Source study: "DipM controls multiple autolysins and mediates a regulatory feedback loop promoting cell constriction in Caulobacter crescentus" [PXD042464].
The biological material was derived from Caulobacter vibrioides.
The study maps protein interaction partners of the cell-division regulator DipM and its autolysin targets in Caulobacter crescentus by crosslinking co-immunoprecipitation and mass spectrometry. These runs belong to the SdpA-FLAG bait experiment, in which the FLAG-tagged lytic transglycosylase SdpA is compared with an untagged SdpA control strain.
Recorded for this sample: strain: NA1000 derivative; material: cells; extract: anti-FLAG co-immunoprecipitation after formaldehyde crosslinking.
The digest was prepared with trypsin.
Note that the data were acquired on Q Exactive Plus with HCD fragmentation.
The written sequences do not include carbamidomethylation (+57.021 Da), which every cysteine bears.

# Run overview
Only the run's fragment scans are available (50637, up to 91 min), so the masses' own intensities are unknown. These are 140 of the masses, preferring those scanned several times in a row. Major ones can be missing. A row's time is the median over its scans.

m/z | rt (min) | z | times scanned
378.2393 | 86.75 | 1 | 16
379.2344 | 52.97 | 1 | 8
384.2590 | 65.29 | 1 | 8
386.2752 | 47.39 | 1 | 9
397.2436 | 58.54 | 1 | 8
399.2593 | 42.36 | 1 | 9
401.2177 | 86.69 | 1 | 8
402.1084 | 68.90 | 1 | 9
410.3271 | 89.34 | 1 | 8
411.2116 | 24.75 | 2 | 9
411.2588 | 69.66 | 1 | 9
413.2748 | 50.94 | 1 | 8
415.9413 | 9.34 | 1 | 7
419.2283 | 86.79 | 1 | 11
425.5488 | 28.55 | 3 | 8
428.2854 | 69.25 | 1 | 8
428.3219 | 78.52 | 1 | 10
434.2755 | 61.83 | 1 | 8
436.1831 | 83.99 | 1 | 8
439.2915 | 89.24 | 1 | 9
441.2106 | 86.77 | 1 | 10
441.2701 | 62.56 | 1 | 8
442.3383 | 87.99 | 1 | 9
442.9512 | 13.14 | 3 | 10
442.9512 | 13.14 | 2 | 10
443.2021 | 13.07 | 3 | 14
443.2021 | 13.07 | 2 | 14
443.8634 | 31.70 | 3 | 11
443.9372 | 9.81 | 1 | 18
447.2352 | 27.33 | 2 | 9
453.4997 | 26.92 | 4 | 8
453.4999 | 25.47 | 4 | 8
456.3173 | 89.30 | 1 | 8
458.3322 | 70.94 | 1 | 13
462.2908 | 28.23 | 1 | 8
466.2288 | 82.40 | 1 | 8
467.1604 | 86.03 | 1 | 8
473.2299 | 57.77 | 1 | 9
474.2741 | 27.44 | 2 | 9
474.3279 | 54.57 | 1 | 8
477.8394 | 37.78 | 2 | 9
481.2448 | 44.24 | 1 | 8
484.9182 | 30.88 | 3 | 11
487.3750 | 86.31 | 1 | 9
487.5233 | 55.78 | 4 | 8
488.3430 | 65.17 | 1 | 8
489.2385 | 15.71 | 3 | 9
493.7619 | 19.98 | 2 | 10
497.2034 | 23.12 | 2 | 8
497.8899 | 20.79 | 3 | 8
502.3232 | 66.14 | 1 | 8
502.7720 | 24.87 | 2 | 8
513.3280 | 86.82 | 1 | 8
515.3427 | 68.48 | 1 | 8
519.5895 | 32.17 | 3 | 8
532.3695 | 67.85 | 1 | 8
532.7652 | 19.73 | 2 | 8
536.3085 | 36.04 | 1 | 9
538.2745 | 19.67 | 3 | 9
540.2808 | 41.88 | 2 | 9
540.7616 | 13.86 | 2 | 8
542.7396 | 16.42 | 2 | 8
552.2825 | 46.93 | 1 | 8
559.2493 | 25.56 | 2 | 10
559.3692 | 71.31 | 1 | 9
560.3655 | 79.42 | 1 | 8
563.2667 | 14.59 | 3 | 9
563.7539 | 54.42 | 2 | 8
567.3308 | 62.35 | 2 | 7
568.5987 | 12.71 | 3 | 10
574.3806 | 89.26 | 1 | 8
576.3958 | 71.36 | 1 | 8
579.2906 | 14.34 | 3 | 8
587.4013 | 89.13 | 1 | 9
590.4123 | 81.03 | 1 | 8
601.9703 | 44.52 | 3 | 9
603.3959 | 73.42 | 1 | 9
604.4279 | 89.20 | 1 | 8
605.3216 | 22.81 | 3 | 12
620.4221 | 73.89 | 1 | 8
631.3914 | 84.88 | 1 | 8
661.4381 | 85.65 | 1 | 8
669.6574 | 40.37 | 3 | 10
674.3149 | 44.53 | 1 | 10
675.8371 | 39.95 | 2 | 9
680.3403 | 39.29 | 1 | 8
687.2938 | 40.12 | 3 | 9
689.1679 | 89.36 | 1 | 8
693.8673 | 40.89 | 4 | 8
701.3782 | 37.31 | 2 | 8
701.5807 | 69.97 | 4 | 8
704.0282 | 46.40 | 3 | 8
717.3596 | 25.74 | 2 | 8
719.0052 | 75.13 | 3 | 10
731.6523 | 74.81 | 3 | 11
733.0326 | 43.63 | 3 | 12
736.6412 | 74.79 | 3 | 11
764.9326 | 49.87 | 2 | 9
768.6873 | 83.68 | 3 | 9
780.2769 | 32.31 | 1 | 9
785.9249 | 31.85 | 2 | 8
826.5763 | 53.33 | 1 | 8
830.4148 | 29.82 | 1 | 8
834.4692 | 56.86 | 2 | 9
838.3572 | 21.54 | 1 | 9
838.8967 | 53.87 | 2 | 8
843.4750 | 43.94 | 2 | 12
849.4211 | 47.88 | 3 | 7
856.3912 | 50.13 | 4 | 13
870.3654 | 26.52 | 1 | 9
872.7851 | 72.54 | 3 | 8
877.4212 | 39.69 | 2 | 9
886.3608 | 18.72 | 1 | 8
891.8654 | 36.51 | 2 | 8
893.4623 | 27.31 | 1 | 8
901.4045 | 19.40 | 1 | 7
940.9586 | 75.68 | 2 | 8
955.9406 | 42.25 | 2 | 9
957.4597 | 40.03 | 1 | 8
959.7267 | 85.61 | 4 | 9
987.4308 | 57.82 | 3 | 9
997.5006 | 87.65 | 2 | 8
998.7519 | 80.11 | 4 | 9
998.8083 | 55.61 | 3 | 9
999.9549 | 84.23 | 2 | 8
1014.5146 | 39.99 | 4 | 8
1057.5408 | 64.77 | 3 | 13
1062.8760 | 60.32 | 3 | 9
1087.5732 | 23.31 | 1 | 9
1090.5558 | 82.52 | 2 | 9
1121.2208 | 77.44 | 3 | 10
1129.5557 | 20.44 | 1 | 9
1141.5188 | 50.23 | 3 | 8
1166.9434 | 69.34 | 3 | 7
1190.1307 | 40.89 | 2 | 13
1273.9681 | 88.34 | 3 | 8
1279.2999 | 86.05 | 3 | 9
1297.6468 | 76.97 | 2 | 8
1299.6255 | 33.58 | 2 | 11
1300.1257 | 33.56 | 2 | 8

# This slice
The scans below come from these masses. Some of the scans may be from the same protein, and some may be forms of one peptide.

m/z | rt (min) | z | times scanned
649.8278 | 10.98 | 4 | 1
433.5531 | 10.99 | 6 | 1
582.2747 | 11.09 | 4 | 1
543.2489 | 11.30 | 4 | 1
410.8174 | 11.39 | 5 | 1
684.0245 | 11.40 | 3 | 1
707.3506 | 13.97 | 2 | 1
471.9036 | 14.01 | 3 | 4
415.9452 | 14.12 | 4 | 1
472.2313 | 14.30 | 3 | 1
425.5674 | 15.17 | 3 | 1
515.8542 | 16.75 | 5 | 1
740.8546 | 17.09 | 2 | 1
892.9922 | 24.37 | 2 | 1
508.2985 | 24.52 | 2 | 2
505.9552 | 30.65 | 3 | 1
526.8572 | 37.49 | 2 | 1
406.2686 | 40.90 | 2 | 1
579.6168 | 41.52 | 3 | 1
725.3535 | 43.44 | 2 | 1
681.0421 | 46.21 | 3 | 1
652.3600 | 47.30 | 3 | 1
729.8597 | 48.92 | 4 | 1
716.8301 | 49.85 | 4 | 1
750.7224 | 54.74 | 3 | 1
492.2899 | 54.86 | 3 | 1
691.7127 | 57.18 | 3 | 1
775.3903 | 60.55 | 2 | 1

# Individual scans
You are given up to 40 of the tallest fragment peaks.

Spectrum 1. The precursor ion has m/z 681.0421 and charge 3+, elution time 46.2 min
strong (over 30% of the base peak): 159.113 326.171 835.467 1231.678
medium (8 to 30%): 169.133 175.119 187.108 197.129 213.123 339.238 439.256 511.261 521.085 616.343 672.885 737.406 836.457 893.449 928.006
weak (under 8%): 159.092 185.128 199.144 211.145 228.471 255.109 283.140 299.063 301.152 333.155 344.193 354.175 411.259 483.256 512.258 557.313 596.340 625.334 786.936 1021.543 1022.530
Best hit: SVGGAPVEIPLKGGEAASFVR (very high, 99%)
From: Beta-glucosidase (CCNA_01832, A0A0H3C8A9)
Ions assigned: 159.113 (a2), 169.133 (int(PV-CO)), 175.119 (y1), 187.108 (b2), 197.129 (int(PV)), 211.145 (int(IP)), 283.140 (b4-H2O), 301.152 (b4), 326.171 (int(PVE)), 339.238 (int(PLK)), 354.175 (b5-H2O), 439.256 (int(PVEI)), 616.343 (y12^2), 672.885 (y13^2), 737.406 (y14^2), 786.936 (y15^2), 835.467 (y16^2), 893.449 (y9), 928.006 (y19^2), 1021.543 (y10), 1231.678 (y12)

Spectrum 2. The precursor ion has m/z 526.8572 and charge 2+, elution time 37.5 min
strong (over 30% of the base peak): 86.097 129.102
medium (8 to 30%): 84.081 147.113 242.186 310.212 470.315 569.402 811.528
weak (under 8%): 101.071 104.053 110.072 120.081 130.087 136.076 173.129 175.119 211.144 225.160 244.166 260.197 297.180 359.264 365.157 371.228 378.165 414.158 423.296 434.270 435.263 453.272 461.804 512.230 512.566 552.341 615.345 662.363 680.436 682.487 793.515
Best hit: LKELPLVIK (very high, 99%)
From: Translation initiation factor IF-2 (infB, Q9AC25)
Ions assigned: 84.081 (imm K-NH3), 86.097 (imm L/I), 129.102 (y1-H2O), 130.087 (y1-NH3), 147.113 (y1), 225.160 (b2-NH3), 242.186 (b2), 260.197 (y2), 310.212 (int(PLV)), 359.264 (y3), 371.228 (b3), 423.296 (int(LPLV)), 453.272 (int(ELPL)), 461.804 (y8-NH3^2), 470.315 (y8^2), 569.402 (y5), 682.487 (y6), 793.515 (b7), 811.528 (y7)

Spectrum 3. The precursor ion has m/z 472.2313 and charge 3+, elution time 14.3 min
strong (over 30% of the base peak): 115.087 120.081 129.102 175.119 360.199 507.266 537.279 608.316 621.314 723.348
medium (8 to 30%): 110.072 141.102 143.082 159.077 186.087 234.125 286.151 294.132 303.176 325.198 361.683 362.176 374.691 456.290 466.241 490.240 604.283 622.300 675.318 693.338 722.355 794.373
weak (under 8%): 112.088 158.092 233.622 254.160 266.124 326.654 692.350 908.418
Best hit: APRPDAN(+0.98)ANFGQR (high, 90%) or APRPDANAN(+0.98)FGQR (very low, 5%)
Same sequence; the site is what is uncertain.
From: Translation initiation factor IF-2 (infB, Q9AC25)
Ions assigned under the best match: 112.088 (imm R-NH3), 120.081 (imm F), 141.102 (a2), 158.092 (y1-NH3), 175.119 (y1), 186.087 (int(AN)), 254.160 (int(PR)), 286.151 (y2-NH3), 303.176 (y2), 325.198 (b3), 360.199 (y3), 362.176 (b7^2), 466.241 (int(PRPD)), 490.240 (y4-NH3), 507.266 (y4), 537.279 (b5), 604.283 (y5-NH3), 608.316 (b6), 621.314 (y5), 675.318 (y6-NH3), 692.350 (y6), 723.348 (b7), 794.373 (b8), 908.418 (b9)

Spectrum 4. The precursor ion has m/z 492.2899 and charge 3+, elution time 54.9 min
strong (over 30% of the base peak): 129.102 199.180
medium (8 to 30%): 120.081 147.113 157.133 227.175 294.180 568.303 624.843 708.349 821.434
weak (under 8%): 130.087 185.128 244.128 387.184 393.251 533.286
Best hit: LIIADKLAEDVFK (very high, 99%)
From: Isoleucine--tRNA ligase (ileS, Q9AAA5)
Ions assigned: 120.081 (imm F), 129.102 (y1-H2O), 130.087 (y1-NH3), 147.113 (y1), 157.133 (int(IA-CO)), 185.128 (int(IA)), 199.180 (a2), 227.175 (b2), 244.128 (int(DK)), 294.180 (y2), 393.251 (y3), 533.286 (b10-NH3^2), 568.303 (y10^2), 624.843 (y11^2), 708.349 (y6), 821.434 (y7)

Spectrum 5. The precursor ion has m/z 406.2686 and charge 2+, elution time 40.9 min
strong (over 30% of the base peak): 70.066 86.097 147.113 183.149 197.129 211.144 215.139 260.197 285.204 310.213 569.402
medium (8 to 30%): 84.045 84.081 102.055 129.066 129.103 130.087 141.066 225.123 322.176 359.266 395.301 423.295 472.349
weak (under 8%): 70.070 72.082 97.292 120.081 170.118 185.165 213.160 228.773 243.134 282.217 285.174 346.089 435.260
Compared with scan 2, the neutral mass is about 241.18 Da lighter. The peaks in common include scan 2's y1, y2, y3 and y5.
Best hit: ELPLVIK (very high, 99%)
From: Translation initiation factor IF-2 (infB, Q9AC25)
Ions assigned: 70.066 (imm P), 72.082 (imm V), 84.045 (imm E-H2O), 84.081 (imm K-NH3), 86.097 (imm L/I), 102.055 (a1), 129.103 (y1-H2O), 130.087 (y1-NH3), 147.113 (y1), 183.149 (int(LP-CO)), 185.165 (int(LV-CO)), 211.144 (int(LP)), 213.160 (int(LV)), 215.139 (a2), 225.123 (b2-H2O), 243.134 (b2), 260.197 (y2), 285.204 (y5^2), 310.213 (int(PLV)), 322.176 (b3-H2O), 359.266 (y3), 423.295 (int(LPLV)), 435.260 (b4-H2O), 472.349 (y4), 569.402 (y5)

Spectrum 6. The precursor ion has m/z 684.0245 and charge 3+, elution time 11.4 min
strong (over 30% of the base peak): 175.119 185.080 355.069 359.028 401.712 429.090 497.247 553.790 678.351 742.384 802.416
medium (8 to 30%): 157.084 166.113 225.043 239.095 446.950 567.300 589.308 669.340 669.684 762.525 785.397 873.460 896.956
Best hit: TRTHAPASGNLAAPSSAERR (high, 90%)
From: Translation initiation factor IF-2 (infB, Q9AC25)
Ions assigned: 166.113 (y2^2), 175.119 (y1), 401.712 (y7^2), 497.247 (b10^2), 553.790 (b11^2), 567.300 (b5), 589.308 (b12^2), 678.351 (precursor-NH3^3), 742.384 (y15^2), 785.397 (y7-NH3), 802.416 (y7), 873.460 (y8), 896.956 (y18^2)

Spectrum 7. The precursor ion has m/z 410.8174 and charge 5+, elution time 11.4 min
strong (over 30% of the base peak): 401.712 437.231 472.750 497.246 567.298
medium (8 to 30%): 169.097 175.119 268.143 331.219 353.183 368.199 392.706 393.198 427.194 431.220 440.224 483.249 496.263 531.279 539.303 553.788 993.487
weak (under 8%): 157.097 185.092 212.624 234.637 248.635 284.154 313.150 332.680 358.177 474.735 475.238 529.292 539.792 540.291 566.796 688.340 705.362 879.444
Same neutral mass as scan 6, in a different charge state and at about the same time. Recurring here: scan 6's b5, b10^2, b11^2, y1 and y7^2.
Best hit: TRTHAPASGNLAAPSSAERR (very high, 99%)
From: Translation initiation factor IF-2 (infB, Q9AC25)
Ions assigned: 157.097 (int(PS-CO)), 169.097 (int(AP)), 175.119 (y1), 185.092 (int(PS)), 248.635 (b4^2), 268.143 (y7^3), 284.154 (b5^2), 313.150 (int(PASG)), 331.219 (y2), 332.680 (b6^2), 353.183 (y6^2), 368.199 (b7^2), 392.706 (y7-H2O^2), 393.198 (y7-NH3^2), 401.712 (y7^2), 427.194 (int(PASGN)), 431.220 (b9-H2O^2), 437.231 (y8^2), 440.224 (b9^2), 472.750 (y9^2), 496.263 (b4), 497.246 (b10^2), 529.292 (y10^2), 539.303 (a5), 553.788 (b11^2), 567.298 (b5), 688.340 (y6-NH3), 705.362 (y6), 879.444 (b9), 993.487 (b10)

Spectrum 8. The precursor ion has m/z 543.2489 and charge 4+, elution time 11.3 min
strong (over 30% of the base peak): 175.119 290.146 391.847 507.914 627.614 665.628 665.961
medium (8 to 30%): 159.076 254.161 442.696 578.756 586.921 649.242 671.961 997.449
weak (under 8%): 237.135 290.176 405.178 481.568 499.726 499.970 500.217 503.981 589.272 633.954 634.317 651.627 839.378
Best hit: SAPRPGGGAMDRRPDEDDDR (high, 90%)
From: Translation initiation factor IF-2 (infB, Q9AC25)
Ions assigned: 159.076 (b2), 175.119 (y1), 254.161 (int(PR)), 290.146 (y2), 391.847 (y9^3), 405.178 (y3), 507.914 (b15^3), 578.756 (y9-NH3^2), 586.921 (y16^3), 589.272 (b17^3), 627.614 (b18^3), 649.242 (y5), 665.961 (b19^3), 997.449 (b11)

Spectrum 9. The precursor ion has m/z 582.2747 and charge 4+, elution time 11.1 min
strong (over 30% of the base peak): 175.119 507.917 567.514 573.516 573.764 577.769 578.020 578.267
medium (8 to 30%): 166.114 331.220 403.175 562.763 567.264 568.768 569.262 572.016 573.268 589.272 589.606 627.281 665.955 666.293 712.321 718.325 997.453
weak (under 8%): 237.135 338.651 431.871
Against scan 8, this peptide measures about 156.10 Da heavier. The peaks in common include scan 8's b11, b15^3, b17^3, b19^3 and y1.
Best hit: SAPRPGGGAMDRRPDEDDDRR (high, 90%)
From: Translation initiation factor IF-2 (infB, Q9AC25)
Ions assigned: 166.114 (y2^2), 175.119 (y1), 331.220 (y2), 338.651 (y5^2), 403.175 (y6^2), 507.917 (b15^3), 568.768 (b12-NH3^2), 577.769 (precursor-H2O^4), 578.020 (precursor-NH3^4), 578.267 (precursor-NH3^4 isotope), 589.272 (b17^3), 589.606 (b17^3 isotope), 665.955 (b19^3), 666.293 (b19^3 isotope), 997.453 (b11)

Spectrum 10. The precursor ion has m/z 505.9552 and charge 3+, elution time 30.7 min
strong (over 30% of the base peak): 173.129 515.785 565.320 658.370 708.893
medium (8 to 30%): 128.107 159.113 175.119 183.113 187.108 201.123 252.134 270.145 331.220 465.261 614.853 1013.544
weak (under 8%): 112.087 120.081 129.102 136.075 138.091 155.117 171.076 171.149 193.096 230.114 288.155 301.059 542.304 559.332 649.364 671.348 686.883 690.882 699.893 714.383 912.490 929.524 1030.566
Best hit: VTSVVTGALEVERR (very high, 99%)
From: Isoleucine--tRNA ligase (ileS, Q9AAA5)
Ions assigned: 112.087 (imm R-NH3), 159.113 (int(SV-CO)), 173.129 (a2), 175.119 (y1), 183.113 (b2-H2O), 187.108 (int(SV)), 201.123 (b2), 230.114 (int(TGA)), 270.145 (b3-H2O), 288.155 (b3), 331.220 (y2), 465.261 (y8^2), 515.785 (y9^2), 542.304 (y4-NH3), 559.332 (y4), 565.320 (y10^2), 614.853 (y11^2), 649.364 (y12-H2O^2), 658.370 (y12^2), 671.348 (y5-NH3), 699.893 (y13-H2O^2), 708.893 (y13^2), 912.490 (y8-NH3), 929.524 (y8), 1013.544 (y9-NH3), 1030.566 (y9)

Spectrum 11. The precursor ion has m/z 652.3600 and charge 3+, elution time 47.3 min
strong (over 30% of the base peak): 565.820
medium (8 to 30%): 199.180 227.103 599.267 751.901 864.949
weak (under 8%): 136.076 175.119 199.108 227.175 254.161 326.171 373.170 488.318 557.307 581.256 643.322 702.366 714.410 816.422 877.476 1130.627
Best hit: ILPEVGTDPRYPELSLR (very high, 99%)
From: Isoleucine--tRNA ligase (ileS, Q9AAA5)
Ions assigned: 136.076 (imm Y), 175.119 (y1), 199.108 (int(PE-CO)), 199.180 (a2), 227.103 (int(PE)), 227.175 (b2), 254.161 (int(PR)), 326.171 (int(PEV)), 373.170 (int(VGTD)), 488.318 (y4), 557.307 (y9-NH3^2), 565.820 (y9^2), 599.267 (int(PEVGTD)), 643.322 (int(PRYPE)), 702.366 (y12^2), 714.410 (y6), 751.901 (y13^2), 816.422 (y14^2), 864.949 (y15^2), 877.476 (y7), 1130.627 (y9)

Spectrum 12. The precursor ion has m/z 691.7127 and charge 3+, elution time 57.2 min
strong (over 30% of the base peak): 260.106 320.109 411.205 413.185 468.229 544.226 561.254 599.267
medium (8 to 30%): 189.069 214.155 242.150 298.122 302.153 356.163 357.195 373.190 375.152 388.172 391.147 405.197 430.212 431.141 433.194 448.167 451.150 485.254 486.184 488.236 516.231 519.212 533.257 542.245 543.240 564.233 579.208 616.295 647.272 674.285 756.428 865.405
Best hit: KGDVATALPSGLALASTFEPK (low, 60%)
From: Beta-glucosidase (CCNA_01832, A0A0H3C8A9), if the peptide is right
Ions assigned: 756.428 (b8)

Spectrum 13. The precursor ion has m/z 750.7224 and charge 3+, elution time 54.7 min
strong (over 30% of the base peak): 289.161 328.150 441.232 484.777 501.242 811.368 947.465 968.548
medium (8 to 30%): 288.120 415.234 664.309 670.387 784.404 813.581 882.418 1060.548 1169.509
Best hit: TLREVAVQAIADTAFYPDGGR (high, 90%)
From: Isoleucine--tRNA ligase (ileS, Q9AAA5)
Ions assigned: 288.120 (int(ADT)), 289.161 (y3), 484.777 (b9^2), 501.242 (y5), 664.309 (y6), 670.387 (b6), 811.368 (y7), 882.418 (y8), 968.548 (b9), 1169.509 (y11)

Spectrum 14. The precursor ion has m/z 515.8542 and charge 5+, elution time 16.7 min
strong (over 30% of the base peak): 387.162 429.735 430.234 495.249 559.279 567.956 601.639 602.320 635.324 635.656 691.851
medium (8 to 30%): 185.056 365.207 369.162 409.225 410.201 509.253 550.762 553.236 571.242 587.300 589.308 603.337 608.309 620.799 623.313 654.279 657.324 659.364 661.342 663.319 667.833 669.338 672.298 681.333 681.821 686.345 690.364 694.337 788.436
Best hit: DDRPSTTTYRPAPQGDRPFNQR (very high, 99%)
From: Translation initiation factor IF-2 (infB, Q9AC25)
Ions assigned: 387.162 (b3), 409.225 (y6^2), 495.249 (y8^2), 550.762 (y9-NH3^2), 553.236 (b5-H2O), 559.279 (y9^2), 567.956 (y14^3), 571.242 (b5), 601.639 (y15^3), 635.324 (y16^3), 654.279 (b6-H2O), 661.342 (y5), 672.298 (b6), 691.851 (y12^2)

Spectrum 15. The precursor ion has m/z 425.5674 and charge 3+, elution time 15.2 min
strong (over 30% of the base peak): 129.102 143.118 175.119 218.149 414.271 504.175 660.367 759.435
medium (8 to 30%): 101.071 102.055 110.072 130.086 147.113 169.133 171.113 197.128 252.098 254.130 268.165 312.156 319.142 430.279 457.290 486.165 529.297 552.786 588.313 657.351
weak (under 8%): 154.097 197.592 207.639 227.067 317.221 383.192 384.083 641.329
Best hit: VAGCKVTEGVVR (very high, 99%)
From: Translation initiation factor IF-2 (infB, Q9AC25)
Ions assigned: 102.055 (imm E), 143.118 (a2), 171.113 (b2), 175.119 (y1), 430.279 (y4), 588.313 (y11^2), 660.367 (y6), 759.435 (y7)

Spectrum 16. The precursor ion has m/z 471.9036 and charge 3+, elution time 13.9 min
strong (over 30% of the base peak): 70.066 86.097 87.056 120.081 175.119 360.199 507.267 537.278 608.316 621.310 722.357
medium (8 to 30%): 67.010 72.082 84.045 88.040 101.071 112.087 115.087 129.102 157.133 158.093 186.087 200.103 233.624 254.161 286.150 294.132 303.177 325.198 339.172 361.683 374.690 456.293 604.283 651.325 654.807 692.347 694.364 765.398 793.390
Relative to scan 3, this peptide measures about 0.98 Da lighter. Shared peaks include scan 3's b5, b6, y1, y2, y3, y4, y5 and y6. Moved by the same mass, divided by the ion's charge: scan 3's b7 to 722.357, b7^2 to 361.683, b8 to 793.390.
Best hit: APRPDANANFGQR (very high, 99%)
From: Translation initiation factor IF-2 (infB, Q9AC25)
Ions assigned: 70.066 (imm P), 84.045 (imm Q-NH3), 87.056 (imm N), 88.040 (imm D), 101.071 (imm Q), 112.087 (imm R-NH3), 120.081 (imm F), 158.093 (y1-NH3), 175.119 (y1), 186.087 (int(AN)), 254.161 (int(PR)), 286.150 (y2-NH3), 303.177 (y2), 325.198 (b3), 360.199 (y3), 361.683 (b7^2), 507.267 (y4), 537.278 (b5), 604.283 (y5-NH3), 608.316 (b6), 621.310 (y5), 651.325 (int(PRPDAN)), 692.347 (y6), 694.364 (a7), 722.357 (b7), 765.398 (a8), 793.390 (b8)

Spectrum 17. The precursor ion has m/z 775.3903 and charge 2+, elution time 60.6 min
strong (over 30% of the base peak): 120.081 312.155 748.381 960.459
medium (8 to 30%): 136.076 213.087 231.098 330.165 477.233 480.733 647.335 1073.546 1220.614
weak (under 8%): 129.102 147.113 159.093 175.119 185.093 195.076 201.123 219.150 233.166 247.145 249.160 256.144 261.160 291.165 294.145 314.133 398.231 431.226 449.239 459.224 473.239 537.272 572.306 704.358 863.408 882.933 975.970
Best hit: ETVFLPDTPFPMR (very high, 99%)
From: Isoleucine--tRNA ligase (ileS, Q9AAA5)
Ions assigned: 120.081 (imm F), 175.119 (y1), 201.123 (int(TV)), 213.087 (b2-H2O), 219.150 (int(VF-CO)), 231.098 (b2), 233.166 (int(FL-CO)), 247.145 (int(VF)), 261.160 (int(FL)), 312.155 (b3-H2O), 314.133 (int(PDT)), 330.165 (b3), 449.239 (a4), 459.224 (b4-H2O), 473.239 (int(FLPD)), 477.233 (b4), 480.733 (y8^2), 537.272 (y9^2), 572.306 (b5-H2O), 647.335 (y5), 748.381 (y6), 863.408 (y7), 960.459 (y8), 1073.546 (y9), 1220.614 (y10)

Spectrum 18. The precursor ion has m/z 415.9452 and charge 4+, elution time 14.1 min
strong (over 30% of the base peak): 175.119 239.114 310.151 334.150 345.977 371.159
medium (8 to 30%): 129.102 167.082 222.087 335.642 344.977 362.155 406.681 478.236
Best hit: THAPASGNLAAPSSAER + an aluminium ion in place of three protons (+23.958 Da) (site open) (low, 40%)
From: Translation initiation factor IF-2 (infB, Q9AC25), if the peptide is right
Ions assigned: 175.119 (y1), 239.114 (b2), 310.151 (b3), 335.642 (y6^2), 362.155 (y7-H2O^2), 371.159 (y7^2), 406.681 (y8^2), 478.236 (b5)

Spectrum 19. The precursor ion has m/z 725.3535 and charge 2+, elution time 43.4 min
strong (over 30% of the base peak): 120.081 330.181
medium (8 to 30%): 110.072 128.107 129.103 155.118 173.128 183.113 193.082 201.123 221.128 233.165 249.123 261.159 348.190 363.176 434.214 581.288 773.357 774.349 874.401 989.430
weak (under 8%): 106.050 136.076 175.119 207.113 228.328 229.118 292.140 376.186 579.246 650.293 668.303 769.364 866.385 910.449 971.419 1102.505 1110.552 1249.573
Best hit: VTFLDTPGHAAFSS (very high, 99%)
From: Translation initiation factor IF-2 (infB, Q9AC25)
Ions assigned: 106.050 (y1), 110.072 (imm H), 120.081 (imm F), 173.128 (a2), 183.113 (b2-H2O), 193.082 (y2), 201.123 (b2), 221.128 (int(TF-CO)), 229.118 (int(LD)), 233.165 (int(FL-CO)), 249.123 (int(TF)), 261.159 (int(FL)), 292.140 (int(PGH)), 330.181 (b3-H2O), 348.190 (b3), 363.176 (int(PGHA)), 376.186 (int(FLD)), 434.214 (int(PGHAA)), 773.357 (y8), 874.401 (y9), 971.419 (y10-H2O), 989.430 (y10), 1102.505 (y11), 1110.552 (b11), 1249.573 (y12)

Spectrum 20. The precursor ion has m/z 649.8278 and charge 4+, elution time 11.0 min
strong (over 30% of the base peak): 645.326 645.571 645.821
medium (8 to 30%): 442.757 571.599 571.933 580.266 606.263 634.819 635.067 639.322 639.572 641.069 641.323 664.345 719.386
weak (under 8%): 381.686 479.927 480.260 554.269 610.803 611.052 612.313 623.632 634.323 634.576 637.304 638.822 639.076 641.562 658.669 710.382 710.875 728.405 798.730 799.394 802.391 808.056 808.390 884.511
Best hit: GGYRGDRPQGDRPQGDRPQQTVR (high, 90%)
From: Translation initiation factor IF-2 (infB, Q9AC25)
Ions assigned: 381.686 (b7^2), 442.757 (y7^2), 479.927 (y12^3), 480.260 (y12^3 isotope), 554.269 (int(PQGDR)), 571.599 (b16^3), 571.933 (b16^3 isotope), 580.266 (b11^2), 606.263 (b6), 612.313 (y16^3), 623.632 (b17^3), 645.326 (precursor-H2O^4), 645.571 (precursor-NH3^4), 645.821 (precursor-NH3^4 isotope), 664.345 (y17^3), 710.875 (y12-NH3^2), 719.386 (y12^2), 728.405 (y6), 808.056 (b22^3), 808.390 (b22^3 isotope), 884.511 (y7)

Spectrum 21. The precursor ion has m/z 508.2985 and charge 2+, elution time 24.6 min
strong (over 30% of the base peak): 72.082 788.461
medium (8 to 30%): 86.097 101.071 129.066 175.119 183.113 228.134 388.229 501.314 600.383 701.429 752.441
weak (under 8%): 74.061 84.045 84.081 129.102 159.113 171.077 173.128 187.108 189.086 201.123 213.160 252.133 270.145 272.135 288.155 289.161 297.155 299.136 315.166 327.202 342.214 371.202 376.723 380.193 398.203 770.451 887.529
Best hit: GAVSTVLVNR (very high, 99%)
From: Translation initiation factor IF-2 (infB, Q9AC25)
Ions assigned: 72.082 (imm V), 74.061 (imm T), 86.097 (imm L/I), 101.071 (a2), 129.066 (b2), 159.113 (int(VS-CO)), 171.077 (int(ST-H2O)), 173.128 (int(TV-CO)), 175.119 (y1), 183.113 (int(TV-H2O)), 187.108 (int(VS)), 189.086 (int(ST)), 201.123 (int(TV)), 213.160 (int(VL)), 228.134 (b3), 270.145 (int(VST-H2O)), 272.135 (y2-NH3), 288.155 (int(VST)), 289.161 (y2), 297.155 (b4-H2O), 315.166 (b4), 327.202 (int(LVN)), 342.214 (y6-H2O^2), 371.202 (y3-NH3), 388.229 (y3), 398.203 (b5-H2O), 501.314 (y4), 600.383 (y5), 701.429 (y6), 770.451 (y7-H2O), 788.461 (y7), 887.529 (y8)

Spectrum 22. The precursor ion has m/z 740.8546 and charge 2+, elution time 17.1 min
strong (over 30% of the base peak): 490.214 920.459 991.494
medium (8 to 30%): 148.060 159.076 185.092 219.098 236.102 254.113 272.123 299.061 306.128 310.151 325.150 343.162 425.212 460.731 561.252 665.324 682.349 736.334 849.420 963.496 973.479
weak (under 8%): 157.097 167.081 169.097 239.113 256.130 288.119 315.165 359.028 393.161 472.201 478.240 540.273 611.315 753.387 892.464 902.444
Best hit: THAPASGNLAAPSSAE (very high, 99%)
From: Translation initiation factor IF-2 (infB, Q9AC25)
Ions assigned: 148.060 (y1), 157.097 (int(PS-CO)), 159.076 (int(AS)), 167.081 (int(PS-H2O)), 169.097 (int(AP)), 185.092 (int(PS)), 219.098 (y2), 239.113 (b2), 254.113 (int(PSS-H2O)), 256.130 (int(PAS)), 272.123 (int(PSS)), 288.119 (y3-H2O), 306.128 (y3), 310.151 (b3), 343.162 (int(APSS)), 393.161 (y4), 425.212 (b9^2), 460.731 (b10^2), 472.201 (y5-H2O), 478.240 (b5), 490.214 (y5), 540.273 (int(PASGNL)), 561.252 (y6), 736.334 (b8), 849.420 (b9), 892.464 (a10), 902.444 (b10-H2O), 920.459 (b10), 963.496 (a11), 973.479 (b11-H2O), 991.494 (b11)

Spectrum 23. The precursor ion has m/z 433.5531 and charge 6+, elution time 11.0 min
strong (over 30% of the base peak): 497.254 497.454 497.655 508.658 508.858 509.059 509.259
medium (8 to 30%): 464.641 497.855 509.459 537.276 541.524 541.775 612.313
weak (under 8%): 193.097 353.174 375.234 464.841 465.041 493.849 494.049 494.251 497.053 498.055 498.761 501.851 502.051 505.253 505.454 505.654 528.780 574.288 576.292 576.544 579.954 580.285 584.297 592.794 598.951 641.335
Best hit: GGYRGDRPQGDRPQGDRPQQTVR (high, 90%)
From: Translation initiation factor IF-2 (infB, Q9AC25)
Ions assigned: 375.234 (y3), 528.780 (y9^2), 537.276 (y14^3), 584.297 (y10-NH3^2), 612.313 (y16^3), 641.335 (y11^2)

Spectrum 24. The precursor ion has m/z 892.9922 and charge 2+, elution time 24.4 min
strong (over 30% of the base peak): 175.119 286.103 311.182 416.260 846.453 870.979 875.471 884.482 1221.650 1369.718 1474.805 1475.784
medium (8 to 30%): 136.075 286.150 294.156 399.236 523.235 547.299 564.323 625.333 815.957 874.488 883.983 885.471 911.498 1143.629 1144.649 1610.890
Best hit: GPRPGVPAAAPATPEIQR (high, 90%)
From: Translation initiation factor IF-2 (infB, Q9AC25)
Ions assigned: 175.119 (y1), 286.150 (y2-NH3), 294.156 (b3-NH3), 311.182 (b3), 399.236 (y3-NH3), 416.260 (y3), 547.299 (b6-NH3), 564.323 (b6), 625.333 (y5-NH3), 815.957 (y16^2), 874.488 (b10), 883.983 (precursor-H2O^2), 884.482 (precursor-NH3^2), 911.498 (y8), 1143.629 (b13), 1221.650 (y12), 1369.718 (b15), 1474.805 (y15), 1610.890 (b17)

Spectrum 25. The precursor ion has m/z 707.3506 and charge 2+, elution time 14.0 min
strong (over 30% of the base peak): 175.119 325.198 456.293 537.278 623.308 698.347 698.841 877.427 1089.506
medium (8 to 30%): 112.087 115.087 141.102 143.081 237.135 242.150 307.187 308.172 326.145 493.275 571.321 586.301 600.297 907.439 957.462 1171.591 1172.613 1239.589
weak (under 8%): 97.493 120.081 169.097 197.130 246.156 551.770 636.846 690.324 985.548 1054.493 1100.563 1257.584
Same neutral mass as scan 16, at another charge and at about the same time. Shared peaks include scan 16's b3, b5 and y1.
Best hit: APRPDANANFGQR (very high, 99%)
From: Translation initiation factor IF-2 (infB, Q9AC25)
Ions assigned: 112.087 (imm R-NH3), 120.081 (imm F), 141.102 (a2), 169.097 (b2), 175.119 (y1), 307.187 (b3-H2O), 308.172 (b3-NH3), 325.198 (b3), 537.278 (b5), 623.308 (y11^2), 698.347 (precursor-H2O^2), 698.841 (precursor-NH3^2), 877.427 (y8), 907.439 (b9), 1089.506 (y10), 1239.589 (b12)
Likely also present: AAVADGTQKDPIAR (2+, m/z 706.88): 143.081 (b2), 242.150 (b3), 246.156 (y2), 456.293 (y4), 571.321 (y5), 957.462 (b10), 985.548 (y9), 1100.563 (y10)

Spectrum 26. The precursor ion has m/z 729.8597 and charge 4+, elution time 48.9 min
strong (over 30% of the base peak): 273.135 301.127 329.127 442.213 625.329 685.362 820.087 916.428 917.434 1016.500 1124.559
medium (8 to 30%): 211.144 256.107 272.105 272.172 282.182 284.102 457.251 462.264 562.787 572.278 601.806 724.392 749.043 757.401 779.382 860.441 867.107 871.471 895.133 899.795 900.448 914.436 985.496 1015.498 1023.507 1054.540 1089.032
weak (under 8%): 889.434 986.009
Best hit: NWGTPLAMFVDKHTGHPLNDPEVNAR (high, 90%)
From: Isoleucine--tRNA ligase (ileS, Q9AAA5)
Ions assigned: 273.135 (a2), 282.182 (int(PLA)), 284.102 (b2-NH3), 301.127 (b2), 562.787 (y10^2), 685.362 (y6), 820.087 (y22^3), 900.448 (y16^2), 914.436 (y8), 1023.507 (y18^2), 1089.032 (y19^2), 1124.559 (y10)

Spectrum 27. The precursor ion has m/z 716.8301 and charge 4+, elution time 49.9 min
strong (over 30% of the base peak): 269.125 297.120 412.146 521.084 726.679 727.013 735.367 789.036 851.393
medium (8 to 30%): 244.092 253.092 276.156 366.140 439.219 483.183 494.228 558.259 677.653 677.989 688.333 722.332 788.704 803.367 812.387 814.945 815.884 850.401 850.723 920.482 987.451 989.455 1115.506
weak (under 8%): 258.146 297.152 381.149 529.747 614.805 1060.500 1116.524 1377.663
Best hit: EGGADAWFTRPDADFLGAHDPAQYEK (very high, 99%)
From: Isoleucine--tRNA ligase (ileS, Q9AAA5)
Ions assigned: 244.092 (b3), 253.092 (int(HD)), 258.146 (y2-H2O), 276.156 (y2), 297.120 (b4-H2O), 381.149 (int(GAHD)), 412.146 (b5-H2O), 439.219 (y3), 483.183 (b6-H2O), 494.228 (y8^2), 529.747 (y9^2), 558.259 (y10^2), 614.805 (y11^2), 677.653 (y18^3), 677.989 (y18^3 isotope), 688.333 (y12^2), 726.679 (y19^3), 727.013 (y19^3 isotope), 735.367 (y6), 788.704 (y20^3), 789.036 (y20^3 isotope), 812.387 (y21^3), 850.401 (y7), 850.723 (y22^3), 987.451 (y8), 1115.506 (y10)

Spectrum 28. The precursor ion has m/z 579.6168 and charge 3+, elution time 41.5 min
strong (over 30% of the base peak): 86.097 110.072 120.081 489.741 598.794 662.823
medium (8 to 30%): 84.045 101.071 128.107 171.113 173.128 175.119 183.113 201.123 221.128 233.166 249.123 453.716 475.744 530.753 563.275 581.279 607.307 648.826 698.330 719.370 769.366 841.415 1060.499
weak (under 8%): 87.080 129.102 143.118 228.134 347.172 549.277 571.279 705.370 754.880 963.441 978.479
Best hit: VTFLDTPGHAAFSSMR (very high, 99%)
From: Translation initiation factor IF-2 (infB, Q9AC25)
Ions assigned: 86.097 (imm L/I), 110.072 (imm H), 120.081 (imm F), 173.128 (a2), 175.119 (y1), 183.113 (b2-H2O), 201.123 (b2), 221.128 (int(TF-CO)), 249.123 (int(TF)), 453.716 (y8^2), 475.744 (b9-H2O^2), 530.753 (y10^2), 581.279 (y11^2), 698.330 (y6), 769.366 (y7), 963.441 (y9), 1060.499 (y10)

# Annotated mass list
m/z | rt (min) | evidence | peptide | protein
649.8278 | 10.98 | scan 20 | GGYRGDRPQGDRPQGDRPQQTVR | infB
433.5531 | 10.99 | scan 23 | GGYRGDRPQGDRPQGDRPQQTVR | infB
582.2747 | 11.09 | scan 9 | SAPRPGGGAMDRRPDEDDDRR | infB
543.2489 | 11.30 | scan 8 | SAPRPGGGAMDRRPDEDDDR | infB
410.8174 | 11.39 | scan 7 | TRTHAPASGNLAAPSSAERR | infB
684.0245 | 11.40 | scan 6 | TRTHAPASGNLAAPSSAERR | infB
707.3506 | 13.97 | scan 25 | APRPDANANFGQR | infB
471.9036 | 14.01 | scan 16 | APRPDANANFGQR | infB
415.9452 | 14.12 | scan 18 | THAPASGNLAAPSSAER + an aluminium ion in place of three protons (+23.958 Da) (site open) (only a guess) | infB, if the peptide is right
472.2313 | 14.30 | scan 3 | APRPDAN(+0.98)ANFGQR (site uncertain) | infB
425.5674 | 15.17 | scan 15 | VAGCKVTEGVVR | infB
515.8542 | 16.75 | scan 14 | DDRPSTTTYRPAPQGDRPFNQR | infB
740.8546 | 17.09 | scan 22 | THAPASGNLAAPSSAE | infB
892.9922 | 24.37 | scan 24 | GPRPGVPAAAPATPEIQR | infB
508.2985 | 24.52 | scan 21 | GAVSTVLVNR | infB
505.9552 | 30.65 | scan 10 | VTSVVTGALEVERR | ileS
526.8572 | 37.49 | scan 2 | LKELPLVIK | infB
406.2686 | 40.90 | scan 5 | ELPLVIK | infB
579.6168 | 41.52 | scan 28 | VTFLDTPGHAAFSSMR | infB
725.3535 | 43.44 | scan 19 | VTFLDTPGHAAFSS | infB
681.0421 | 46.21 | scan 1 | SVGGAPVEIPLKGGEAASFVR | Beta-glucosidase (A0A0H3C8A9)
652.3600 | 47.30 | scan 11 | ILPEVGTDPRYPELSLR | ileS
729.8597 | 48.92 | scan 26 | NWGTPLAMFVDKHTGHPLNDPEVNAR | ileS
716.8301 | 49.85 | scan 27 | EGGADAWFTRPDADFLGAHDPAQYEK | ileS
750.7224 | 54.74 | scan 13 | TLREVAVQAIADTAFYPDGGR | ileS
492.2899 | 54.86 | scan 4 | LIIADKLAEDVFK | ileS
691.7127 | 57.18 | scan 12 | KGDVATALPSGLALASTFEPK (uncertain) | Beta-glucosidase (A0A0H3C8A9), if the peptide is right
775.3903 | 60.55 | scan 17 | ETVFLPDTPFPMR | ileS

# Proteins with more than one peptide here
- Scans 2, 3, 5, 6, 7, 8, 9, 14, 15, 16, 19, 20, 21, 22, 23, 24, 25 and 28: 14 peptides of Translation initiation factor IF-2 (infB, Q9AC25). These scans cover residues 49-68, 215-249, 273-295, 316-333, 337-357, 557-572, 696-705, 804-812 and 930-941 of its 1009 residues. Scan 18 may belong here too.
- Scans 4, 10, 11, 13, 17, 26 and 27: 7 peptides of Isoleucine--tRNA ligase (ileS, Q9AAA5). These scans cover residues 13-25, 291-303, 470-490, 510-535, 542-567, 852-865 and 940-956 of its 969 residues.